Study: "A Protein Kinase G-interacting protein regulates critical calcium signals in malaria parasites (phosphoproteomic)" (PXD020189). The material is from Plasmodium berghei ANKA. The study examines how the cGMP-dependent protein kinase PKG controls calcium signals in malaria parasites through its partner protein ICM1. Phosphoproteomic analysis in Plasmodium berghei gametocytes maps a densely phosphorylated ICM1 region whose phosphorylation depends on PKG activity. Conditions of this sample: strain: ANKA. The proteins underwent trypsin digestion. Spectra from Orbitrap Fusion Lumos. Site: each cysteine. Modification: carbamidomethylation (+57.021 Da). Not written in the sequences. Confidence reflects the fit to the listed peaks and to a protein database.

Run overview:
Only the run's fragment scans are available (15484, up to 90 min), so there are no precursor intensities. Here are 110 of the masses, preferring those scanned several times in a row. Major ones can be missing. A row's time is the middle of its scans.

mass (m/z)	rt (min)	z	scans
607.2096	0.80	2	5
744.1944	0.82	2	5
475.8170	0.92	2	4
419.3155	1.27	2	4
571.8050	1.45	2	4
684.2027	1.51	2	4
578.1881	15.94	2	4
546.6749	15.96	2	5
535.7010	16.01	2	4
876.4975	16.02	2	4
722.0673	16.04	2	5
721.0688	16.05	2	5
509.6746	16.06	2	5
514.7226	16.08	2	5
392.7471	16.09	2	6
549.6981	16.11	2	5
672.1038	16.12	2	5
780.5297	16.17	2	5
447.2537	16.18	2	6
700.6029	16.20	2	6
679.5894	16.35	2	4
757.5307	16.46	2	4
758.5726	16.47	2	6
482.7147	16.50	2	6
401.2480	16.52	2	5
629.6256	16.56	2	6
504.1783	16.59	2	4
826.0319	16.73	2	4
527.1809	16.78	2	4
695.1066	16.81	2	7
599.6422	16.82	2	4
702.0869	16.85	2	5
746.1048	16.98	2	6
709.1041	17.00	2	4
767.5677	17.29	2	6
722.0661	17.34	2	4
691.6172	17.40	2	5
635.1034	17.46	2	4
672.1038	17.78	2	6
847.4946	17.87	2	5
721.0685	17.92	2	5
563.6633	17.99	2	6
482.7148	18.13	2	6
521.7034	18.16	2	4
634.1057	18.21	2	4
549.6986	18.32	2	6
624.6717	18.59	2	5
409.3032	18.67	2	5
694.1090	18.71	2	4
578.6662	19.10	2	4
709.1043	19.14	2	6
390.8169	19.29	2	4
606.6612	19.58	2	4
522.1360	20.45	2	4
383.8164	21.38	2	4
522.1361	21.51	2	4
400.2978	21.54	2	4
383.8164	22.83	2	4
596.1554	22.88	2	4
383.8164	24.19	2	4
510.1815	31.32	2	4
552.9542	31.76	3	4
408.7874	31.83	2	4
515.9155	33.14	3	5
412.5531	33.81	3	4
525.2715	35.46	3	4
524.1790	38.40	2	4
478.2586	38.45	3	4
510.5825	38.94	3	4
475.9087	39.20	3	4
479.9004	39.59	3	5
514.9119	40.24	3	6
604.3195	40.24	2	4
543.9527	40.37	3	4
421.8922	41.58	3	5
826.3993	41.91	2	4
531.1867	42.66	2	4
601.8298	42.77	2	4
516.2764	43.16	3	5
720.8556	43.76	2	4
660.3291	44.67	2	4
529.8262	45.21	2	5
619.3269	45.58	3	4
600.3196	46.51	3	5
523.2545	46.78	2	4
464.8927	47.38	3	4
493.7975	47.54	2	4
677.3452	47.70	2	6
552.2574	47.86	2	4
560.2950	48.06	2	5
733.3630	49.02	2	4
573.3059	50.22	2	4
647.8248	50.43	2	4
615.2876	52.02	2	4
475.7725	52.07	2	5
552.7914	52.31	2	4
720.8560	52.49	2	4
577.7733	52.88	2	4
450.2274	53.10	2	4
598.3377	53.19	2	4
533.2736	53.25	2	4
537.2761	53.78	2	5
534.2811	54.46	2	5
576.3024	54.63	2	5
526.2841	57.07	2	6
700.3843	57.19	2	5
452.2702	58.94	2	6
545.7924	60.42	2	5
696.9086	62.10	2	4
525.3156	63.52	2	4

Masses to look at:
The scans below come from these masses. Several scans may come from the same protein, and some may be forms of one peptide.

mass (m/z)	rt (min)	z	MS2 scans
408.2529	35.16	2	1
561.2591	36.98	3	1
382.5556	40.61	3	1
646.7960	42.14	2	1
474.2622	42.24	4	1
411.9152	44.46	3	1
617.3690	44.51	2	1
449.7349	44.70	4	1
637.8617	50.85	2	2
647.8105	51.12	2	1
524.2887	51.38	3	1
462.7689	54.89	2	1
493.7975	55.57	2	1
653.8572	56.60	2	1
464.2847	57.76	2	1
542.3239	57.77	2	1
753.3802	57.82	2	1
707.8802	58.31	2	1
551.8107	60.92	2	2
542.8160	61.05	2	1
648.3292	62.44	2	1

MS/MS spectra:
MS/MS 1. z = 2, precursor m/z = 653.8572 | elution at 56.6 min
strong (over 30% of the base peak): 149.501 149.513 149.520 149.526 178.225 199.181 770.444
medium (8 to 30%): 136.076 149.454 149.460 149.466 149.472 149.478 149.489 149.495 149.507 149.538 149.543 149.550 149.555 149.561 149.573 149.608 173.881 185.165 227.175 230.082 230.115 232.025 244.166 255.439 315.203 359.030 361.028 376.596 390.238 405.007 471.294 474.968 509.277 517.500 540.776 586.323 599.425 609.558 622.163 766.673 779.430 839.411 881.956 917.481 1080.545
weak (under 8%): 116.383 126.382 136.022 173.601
Assignments: 244.17 y_2 | 315.20 y_3 | 471.29 y_5 | 586.32 y_6 | 770.44 y_8 | 917.48 y_9 | 1080.55 y_10 | 540.78 y_10++ | 227.18 b_2 | 390.24 b_3 | 199.18 a_2 | 136.08 immonium Y
Peptide: LLYM(ox)AIDGVAPK [almost certain]
From: Exoribonuclease, putative (PBANKA_0810600, A0A509ANH7)

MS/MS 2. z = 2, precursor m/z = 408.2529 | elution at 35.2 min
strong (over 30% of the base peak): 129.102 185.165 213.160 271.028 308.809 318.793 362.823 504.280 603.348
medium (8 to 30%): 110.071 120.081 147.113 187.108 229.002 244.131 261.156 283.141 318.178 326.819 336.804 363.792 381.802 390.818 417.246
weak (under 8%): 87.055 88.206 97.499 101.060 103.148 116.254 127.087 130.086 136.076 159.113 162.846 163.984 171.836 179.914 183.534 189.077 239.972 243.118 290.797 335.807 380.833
Assignments: 147.11 y_1 | 261.16 y_2 | 318.18 y_3 | 417.25 y_4 | 504.28 y_5 | 603.35 y_6 | 213.16 b_2 | 129.10 y_1-H2O | 130.09 y_1-NH3 | 244.13 y_2-NH3 | 185.17 a_2 | 159.11 VS-CO internal | 187.11 VS internal | 87.06 immonium N
Peptide: VIVSVGNK [almost certain]
From: Splicing factor 3B subunit 3, putative (PBANKA_1449400, A0A509ASK5)

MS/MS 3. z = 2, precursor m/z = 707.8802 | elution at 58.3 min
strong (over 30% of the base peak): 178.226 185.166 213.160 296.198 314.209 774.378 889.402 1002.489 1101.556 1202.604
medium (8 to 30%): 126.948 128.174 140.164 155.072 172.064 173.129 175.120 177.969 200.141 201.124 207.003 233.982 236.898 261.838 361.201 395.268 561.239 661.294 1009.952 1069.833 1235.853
Assignments: 175.12 y_1 | 661.29 y_5 | 774.38 y_6 | 889.40 y_7 | 1002.49 y_8 | 1101.56 y_9 | 1202.60 y_10 | 213.16 b_2 | 314.21 b_3 | 296.20 b_3-H2O | 395.27 b_4-H2O | 185.17 a_2 | 173.13 TV-CO internal | 201.12 TV internal
Peptide: VLTVLDINNEER [almost certain]
From: Exoribonuclease, putative (PBANKA_0810600, A0A509ANH7)

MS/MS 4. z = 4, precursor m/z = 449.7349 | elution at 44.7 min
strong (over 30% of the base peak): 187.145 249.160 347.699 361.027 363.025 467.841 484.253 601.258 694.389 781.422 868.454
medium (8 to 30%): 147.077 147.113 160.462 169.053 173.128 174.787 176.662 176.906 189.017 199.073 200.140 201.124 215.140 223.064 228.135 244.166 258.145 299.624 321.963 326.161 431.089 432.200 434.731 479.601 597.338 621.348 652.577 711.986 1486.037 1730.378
Assignments: 147.11 y_1 | 484.25 y_4 | 597.34 y_5 | 694.39 y_6 | 347.70 y_6++ | 781.42 y_7 | 868.45 y_8 | 434.73 y_8++ | 601.26 b_5
Peptide: DNKENLTISSPLEAHK [highly likely]
From: Splicing factor 3B subunit 3, putative (PBANKA_1449400, A0A509ASK5)

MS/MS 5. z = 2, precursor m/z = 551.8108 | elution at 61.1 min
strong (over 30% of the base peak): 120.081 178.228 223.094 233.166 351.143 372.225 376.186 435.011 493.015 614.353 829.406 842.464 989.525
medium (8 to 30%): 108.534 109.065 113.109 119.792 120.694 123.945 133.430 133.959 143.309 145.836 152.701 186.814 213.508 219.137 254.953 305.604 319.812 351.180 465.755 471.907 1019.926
Assignments: 372.23 y_3 | 614.35 y_5 | 842.46 y_7 | 989.53 y_8 | 376.19 b_3 | 233.17 a_2 | 120.08 immonium F
Peptide: LFDIIEPQK [almost certain]
From: Exoribonuclease, putative (PBANKA_0810600, A0A509ANH7)

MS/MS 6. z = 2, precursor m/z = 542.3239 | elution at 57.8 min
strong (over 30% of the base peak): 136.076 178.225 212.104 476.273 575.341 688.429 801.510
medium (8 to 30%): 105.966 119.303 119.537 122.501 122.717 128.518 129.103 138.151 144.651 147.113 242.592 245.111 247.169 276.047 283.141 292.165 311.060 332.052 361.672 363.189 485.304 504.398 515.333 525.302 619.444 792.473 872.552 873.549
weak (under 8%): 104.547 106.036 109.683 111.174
Assignments: 147.11 y_1 | 363.19 y_3 | 476.27 y_4 | 575.34 y_5 | 688.43 y_6 | 801.51 y_7 | 872.55 y_8 | 485.30 y_9++ | 212.10 b_2 | 283.14 b_3 | 129.10 y_1-H2O | 873.55 y_8 iso1
Peptide: NPALLVLSEK [almost certain]
From: Splicing factor 3B subunit 3, putative (PBANKA_1449400, A0A509ASK5)

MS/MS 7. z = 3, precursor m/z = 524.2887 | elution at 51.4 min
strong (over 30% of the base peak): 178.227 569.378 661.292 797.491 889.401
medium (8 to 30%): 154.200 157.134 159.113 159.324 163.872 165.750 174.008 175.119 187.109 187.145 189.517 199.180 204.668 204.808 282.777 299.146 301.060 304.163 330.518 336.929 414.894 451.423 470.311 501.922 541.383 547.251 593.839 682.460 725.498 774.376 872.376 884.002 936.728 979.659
Against scan 3, the neutral mass is about 156.10 Da heavier. Shared peaks include that scan's y_1, y_5, y_6 and y_7. Moved by the same mass: that scan's b_3 to 470.31 (b_4 here).
Assignments: 175.12 y_1 | 304.16 y_2 | 547.25 y_4 | 661.29 y_5 | 774.38 y_6 | 889.40 y_7 | 470.31 b_4 | 569.38 b_5 | 682.46 b_6 | 797.49 b_7 | 872.38 y_7-NH3 | 541.38 a_5
Peptide: RVLTVLDINNEER [almost certain]
From: Exoribonuclease, putative (PBANKA_0810600, A0A509ANH7)

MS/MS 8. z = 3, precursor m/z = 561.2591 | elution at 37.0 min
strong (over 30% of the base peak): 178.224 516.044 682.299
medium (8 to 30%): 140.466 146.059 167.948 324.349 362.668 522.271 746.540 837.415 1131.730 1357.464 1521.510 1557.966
Assignments: 522.27 y_4 | 682.30 y_5 | 362.67 b_6++ | 837.42 b_7
Peptide: KIDHDDIYCSYPR [highly likely]
From: Splicing factor 3B subunit 3, putative (PBANKA_1449400, A0A509ASK5)

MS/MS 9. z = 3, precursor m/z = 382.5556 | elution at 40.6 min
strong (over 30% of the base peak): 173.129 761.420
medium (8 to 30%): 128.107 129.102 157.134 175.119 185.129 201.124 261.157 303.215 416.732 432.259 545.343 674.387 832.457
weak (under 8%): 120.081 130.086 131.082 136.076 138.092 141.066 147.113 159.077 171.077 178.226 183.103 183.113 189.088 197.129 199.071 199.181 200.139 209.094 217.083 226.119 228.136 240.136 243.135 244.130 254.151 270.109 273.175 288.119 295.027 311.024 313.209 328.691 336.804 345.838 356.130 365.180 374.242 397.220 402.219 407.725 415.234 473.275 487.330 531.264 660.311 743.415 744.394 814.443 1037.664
Assignments: 175.12 y_1 | 303.22 y_2 | 432.26 y_3 | 545.34 y_4 | 273.18 y_4++ | 674.39 y_5 | 761.42 y_6 | 832.46 y_7 | 416.73 y_7++ | 473.28 y_8++ | 201.12 b_2 | 415.23 y_3-NH3 | 328.69 y_5-H2O++ | 743.42 y_6-H2O | 744.39 y_6-NH3 | 814.44 y_7-H2O | 407.73 y_7-H2O++ | 183.11 b_2-H2O | 173.13 a_2 | 131.08 AS-CO internal | 141.07 AS-H2O internal | 157.13 LA-CO internal | 159.08 AS internal | 185.13 LA internal | 189.09 SE-CO internal | 199.07 SE-H2O internal | 217.08 SE internal | 243.14 EI internal | 270.11 ASE-H2O internal | 288.12 ASE internal
Peptide: SILASEIEKR [almost certain]
From: Exoribonuclease, putative (PBANKA_0810600, A0A509ANH7)

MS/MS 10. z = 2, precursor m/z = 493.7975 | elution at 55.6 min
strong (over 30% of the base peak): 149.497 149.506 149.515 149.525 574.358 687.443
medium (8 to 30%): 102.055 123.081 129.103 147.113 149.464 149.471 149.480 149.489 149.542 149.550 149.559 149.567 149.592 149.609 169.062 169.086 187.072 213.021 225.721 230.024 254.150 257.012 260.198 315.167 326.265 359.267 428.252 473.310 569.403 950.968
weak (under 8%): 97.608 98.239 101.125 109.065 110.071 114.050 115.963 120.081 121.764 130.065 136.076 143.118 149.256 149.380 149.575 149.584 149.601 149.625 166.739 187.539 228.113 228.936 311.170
Assignments: 147.11 y_1 | 260.20 y_2 | 359.27 y_3 | 473.31 y_4 | 574.36 y_5 | 687.44 y_6 | 187.07 b_2 | 129.10 y_1-H2O | 169.06 b_2-H2O | 102.06 a_1 | 315.17 TNV internal | 428.25 ITNV internal
Peptide: EGIITNVLK [almost certain]
From: Gamma-tubulin complex component, putative (PBANKA_1317100, A0A509AN96)

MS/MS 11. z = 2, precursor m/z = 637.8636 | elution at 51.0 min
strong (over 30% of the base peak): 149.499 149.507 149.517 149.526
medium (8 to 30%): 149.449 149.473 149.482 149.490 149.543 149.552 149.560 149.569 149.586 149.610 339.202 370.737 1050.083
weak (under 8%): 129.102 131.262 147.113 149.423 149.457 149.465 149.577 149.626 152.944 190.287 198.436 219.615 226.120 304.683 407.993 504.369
Assignments: none made
Peptide: unidentified

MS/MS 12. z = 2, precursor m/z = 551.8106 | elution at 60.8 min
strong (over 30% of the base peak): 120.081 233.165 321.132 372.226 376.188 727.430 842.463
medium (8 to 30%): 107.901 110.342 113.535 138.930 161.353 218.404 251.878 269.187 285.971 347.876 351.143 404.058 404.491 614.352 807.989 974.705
Same precursor as scan 5 and at about the same time. Shared peaks include that scan's b_3, y_3, y_5 and y_7.
Assignments: 372.23 y_3 | 614.35 y_5 | 727.43 y_6 | 842.46 y_7 | 376.19 b_3 | 233.17 a_2 | 120.08 immonium F
Peptide: LFDIIEPQK [almost certain]
From: Exoribonuclease, putative (PBANKA_0810600, A0A509ANH7)

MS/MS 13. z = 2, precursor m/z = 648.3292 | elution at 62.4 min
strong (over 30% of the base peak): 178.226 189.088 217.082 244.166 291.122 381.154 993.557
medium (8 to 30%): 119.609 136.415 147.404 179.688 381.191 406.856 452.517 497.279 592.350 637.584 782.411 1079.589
Assignments: 244.17 y_2 | 782.41 y_6 | 1079.59 y_9 | 217.08 b_2 | 189.09 a_2
Peptide: SESPIIDFYPK [highly likely]
From: Exoribonuclease, putative (PBANKA_0810600, A0A509ANH7)

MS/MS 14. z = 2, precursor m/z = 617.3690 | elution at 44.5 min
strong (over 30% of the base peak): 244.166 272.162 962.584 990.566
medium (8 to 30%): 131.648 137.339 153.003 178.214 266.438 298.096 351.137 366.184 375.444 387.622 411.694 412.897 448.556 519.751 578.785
Assignments: 244.17 y_2 | 962.58 y_8 | 272.16 b_3 | 990.57 b_9
Peptide: SAILQNHIIPK [about even]
From: Exoribonuclease, putative (PBANKA_0810600, A0A509ANH7), if the peptide is right

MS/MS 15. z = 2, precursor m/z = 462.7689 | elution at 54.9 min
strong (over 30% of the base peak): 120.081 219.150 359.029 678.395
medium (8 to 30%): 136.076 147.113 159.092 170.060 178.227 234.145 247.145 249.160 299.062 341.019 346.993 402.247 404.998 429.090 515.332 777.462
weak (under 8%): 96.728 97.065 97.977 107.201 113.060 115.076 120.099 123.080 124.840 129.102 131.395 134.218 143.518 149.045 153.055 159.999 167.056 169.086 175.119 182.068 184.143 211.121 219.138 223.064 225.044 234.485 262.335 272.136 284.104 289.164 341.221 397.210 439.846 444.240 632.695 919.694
Assignments: 175.12 y_1 | 289.16 y_2 | 402.25 y_3 | 515.33 y_4 | 678.40 y_5 | 777.46 y_6 | 247.15 b_2 | 272.14 y_2-NH3 | 219.15 a_2 | 341.22 ILN internal | 120.08 immonium F | 136.08 immonium Y
Peptide: FVYILNR [almost certain]
From: Splicing factor 3B subunit 3, putative (PBANKA_1449400, A0A509ASK5)

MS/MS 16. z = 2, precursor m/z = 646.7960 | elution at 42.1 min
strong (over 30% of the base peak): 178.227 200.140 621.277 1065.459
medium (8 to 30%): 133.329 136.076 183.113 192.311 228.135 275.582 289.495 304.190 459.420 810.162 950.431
Assignments: 621.28 y_5 | 950.43 y_8 | 1065.46 y_9 | 228.14 b_2 | 200.14 a_2
Peptide: NLDDTLTDEEK [highly likely]
From: Exoribonuclease, putative (PBANKA_0810600, A0A509ANH7)

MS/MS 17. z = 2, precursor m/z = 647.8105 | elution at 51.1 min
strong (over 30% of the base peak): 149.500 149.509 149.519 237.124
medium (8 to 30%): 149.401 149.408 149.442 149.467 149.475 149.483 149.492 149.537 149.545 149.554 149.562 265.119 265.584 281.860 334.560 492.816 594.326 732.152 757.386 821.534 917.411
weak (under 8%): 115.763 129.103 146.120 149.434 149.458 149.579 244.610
Assignments: 594.33 y_5 | 757.39 y_6 | 917.41 y_7 | 265.12 b_2 | 129.10 y_1-H2O | 237.12 a_2
Peptide: TYLCYVYQGK [highly likely]
From: Splicing factor 3B subunit 3, putative (PBANKA_1449400, A0A509ASK5)

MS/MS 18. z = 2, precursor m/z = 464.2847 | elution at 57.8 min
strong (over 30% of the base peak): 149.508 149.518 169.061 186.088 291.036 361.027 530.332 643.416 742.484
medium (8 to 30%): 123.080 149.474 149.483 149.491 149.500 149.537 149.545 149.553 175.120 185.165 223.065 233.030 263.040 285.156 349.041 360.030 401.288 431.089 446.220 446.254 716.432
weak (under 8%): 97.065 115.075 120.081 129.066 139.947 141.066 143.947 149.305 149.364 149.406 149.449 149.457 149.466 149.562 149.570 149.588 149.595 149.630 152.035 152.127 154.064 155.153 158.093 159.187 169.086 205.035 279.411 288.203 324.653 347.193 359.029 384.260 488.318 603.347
Assignments: 175.12 y_1 | 288.20 y_2 | 401.29 y_3 | 530.33 y_4 | 643.42 y_5 | 742.48 y_6 | 186.09 b_2 | 285.16 b_3 | 384.26 y_3-NH3 | 169.06 b_2-NH3 | 158.09 a_2
Peptide: GQVLELLR [almost certain]
From: Splicing factor 3B subunit 3, putative (PBANKA_1449400, A0A509ASK5)

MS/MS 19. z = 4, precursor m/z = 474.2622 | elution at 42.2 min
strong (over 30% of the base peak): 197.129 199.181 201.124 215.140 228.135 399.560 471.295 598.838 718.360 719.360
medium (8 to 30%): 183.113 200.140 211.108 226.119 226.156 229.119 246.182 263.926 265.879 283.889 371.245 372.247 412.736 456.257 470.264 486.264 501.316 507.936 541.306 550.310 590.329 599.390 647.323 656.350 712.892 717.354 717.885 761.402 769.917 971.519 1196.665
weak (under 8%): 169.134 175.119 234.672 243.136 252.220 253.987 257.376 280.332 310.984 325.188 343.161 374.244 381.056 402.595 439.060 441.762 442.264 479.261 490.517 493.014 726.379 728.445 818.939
Assignments: 246.18 y_2 | 374.24 y_3 | 471.30 y_4 | 599.39 y_5 | 971.52 y_8 | 486.26 y_8++ | 550.31 y_9++ | 1196.67 y_10 | 598.84 y_10++ | 399.56 y_10+++ | 656.35 y_11++ | 712.89 y_12++ | 769.92 y_13++ | 243.14 b_2 | 470.26 b_4 | 412.74 y_7-H2O++ | 541.31 y_9-H2O++ | 590.33 y_10-NH3++ | 761.40 y_13-NH3++ | 215.14 a_2 | 442.26 a_4 | 325.19 PQV internal | 343.16 NLD internal | 726.38 PKEENK internal
Peptide: EIINLDPKEENKPQVK [almost certain]
From: Exoribonuclease, putative (PBANKA_0810600, A0A509ANH7)

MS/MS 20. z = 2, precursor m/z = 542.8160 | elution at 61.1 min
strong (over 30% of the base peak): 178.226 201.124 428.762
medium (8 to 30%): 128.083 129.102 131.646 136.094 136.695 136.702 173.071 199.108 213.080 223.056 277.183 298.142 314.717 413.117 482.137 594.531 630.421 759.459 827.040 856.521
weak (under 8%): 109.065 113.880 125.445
Assignments: 630.42 y_6 | 759.46 y_7 | 856.52 y_8 | 428.76 y_8++ | 129.10 y_1-H2O | 201.12 a_2 | 298.14 PEA internal
Peptide: DIPEAIVSIK [highly likely]
From: Splicing factor 3B subunit 3, putative (PBANKA_1449400, A0A509ASK5)

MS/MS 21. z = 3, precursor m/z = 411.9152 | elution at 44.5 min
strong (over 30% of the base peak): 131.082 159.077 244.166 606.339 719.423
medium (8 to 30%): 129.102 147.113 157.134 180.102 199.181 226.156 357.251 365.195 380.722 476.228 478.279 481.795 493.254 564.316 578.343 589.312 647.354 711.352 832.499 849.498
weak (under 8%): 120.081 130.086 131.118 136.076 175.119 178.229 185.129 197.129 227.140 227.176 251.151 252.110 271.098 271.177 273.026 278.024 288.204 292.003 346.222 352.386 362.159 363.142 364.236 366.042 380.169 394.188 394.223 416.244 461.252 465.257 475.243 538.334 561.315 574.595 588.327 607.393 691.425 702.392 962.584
Assignments: 147.11 y_1 | 244.17 y_2 | 357.25 y_3 | 607.39 y_5 | 849.50 y_7 | 962.58 y_8 | 481.80 y_8++ | 538.33 y_9++ | 159.08 b_2 | 129.10 y_1-H2O | 130.09 y_1-NH3 | 226.16 y_2-H2O | 227.14 y_2-NH3 | 131.08 a_2 | 364.24 HII internal | 365.20 NHI internal | 380.17 QNH internal | 478.28 NHII internal | 493.25 LQNH internal
Peptide: SAILQNHIIPK [almost certain]
From: Exoribonuclease, putative (PBANKA_0810600, A0A509ANH7)

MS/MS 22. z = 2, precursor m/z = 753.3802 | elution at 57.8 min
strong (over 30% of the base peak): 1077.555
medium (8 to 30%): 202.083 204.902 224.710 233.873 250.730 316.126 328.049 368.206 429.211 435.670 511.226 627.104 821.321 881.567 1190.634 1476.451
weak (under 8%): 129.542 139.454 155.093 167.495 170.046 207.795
Assignments: 1077.56 y_9 | 1190.63 y_10 | 202.08 b_2 | 316.13 b_3 | 429.21 b_4
Peptide: NSNIPQIYALCGR [highly likely]
From: Splicing factor 3B subunit 3, putative (PBANKA_1449400, A0A509ASK5)

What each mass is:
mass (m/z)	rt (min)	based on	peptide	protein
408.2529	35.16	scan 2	VIVSVGNK	Splicing factor 3B subunit 3, putative (A0A509ASK5)
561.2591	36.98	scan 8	KIDHDDIYCSYPR	Splicing factor 3B subunit 3, putative (A0A509ASK5)
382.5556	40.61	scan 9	SILASEIEKR	Exoribonuclease, putative (A0A509ANH7)
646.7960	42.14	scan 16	NLDDTLTDEEK	Exoribonuclease, putative (A0A509ANH7)
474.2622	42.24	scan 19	EIINLDPKEENKPQVK	Exoribonuclease, putative (A0A509ANH7)
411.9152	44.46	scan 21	SAILQNHIIPK	Exoribonuclease, putative (A0A509ANH7)
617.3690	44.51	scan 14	SAILQNHIIPK (uncertain)	Exoribonuclease, putative (A0A509ANH7), if the peptide is right
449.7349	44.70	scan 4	DNKENLTISSPLEAHK	Splicing factor 3B subunit 3, putative (A0A509ASK5)
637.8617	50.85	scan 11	no label	-
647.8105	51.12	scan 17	TYLCYVYQGK	Splicing factor 3B subunit 3, putative (A0A509ASK5)
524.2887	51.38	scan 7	RVLTVLDINNEER	Exoribonuclease, putative (A0A509ANH7)
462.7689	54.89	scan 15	FVYILNR	Splicing factor 3B subunit 3, putative (A0A509ASK5)
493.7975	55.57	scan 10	EGIITNVLK	Gamma-tubulin complex component, putative (A0A509AN96)
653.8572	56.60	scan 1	LLYM(ox)AIDGVAPK	Exoribonuclease, putative (A0A509ANH7)
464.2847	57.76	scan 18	GQVLELLR	Splicing factor 3B subunit 3, putative (A0A509ASK5)
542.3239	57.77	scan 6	NPALLVLSEK	Splicing factor 3B subunit 3, putative (A0A509ASK5)
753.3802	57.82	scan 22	NSNIPQIYALCGR	Splicing factor 3B subunit 3, putative (A0A509ASK5)
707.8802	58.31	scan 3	VLTVLDINNEER	Exoribonuclease, putative (A0A509ANH7)
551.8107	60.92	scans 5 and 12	LFDIIEPQK	Exoribonuclease, putative (A0A509ANH7)
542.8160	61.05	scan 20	DIPEAIVSIK	Splicing factor 3B subunit 3, putative (A0A509ASK5)
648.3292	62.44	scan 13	SESPIIDFYPK	Exoribonuclease, putative (A0A509ANH7)

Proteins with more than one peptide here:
- Scans 1, 3, 5, 7, 9, 12, 13, 16, 19 and 21: 9 peptides of Exoribonuclease, putative (PBANKA_0810600, A0A509ANH7). These scans cover residues 108-128, 141-150, 271-286, 812-822, 855-865 and 1003-1026 of its 1293 residues. Scan 14 may belong here too.
- Scans 2, 4, 6, 8, 15, 17, 18, 20 and 22: 9 peptides of Splicing factor 3B subunit 3, putative (PBANKA_1449400, A0A509ASK5). These scans cover residues 36-43, 140-162, 263-275, 417-429, 703-722, 961-968 and 987-996 of its 1218 residues.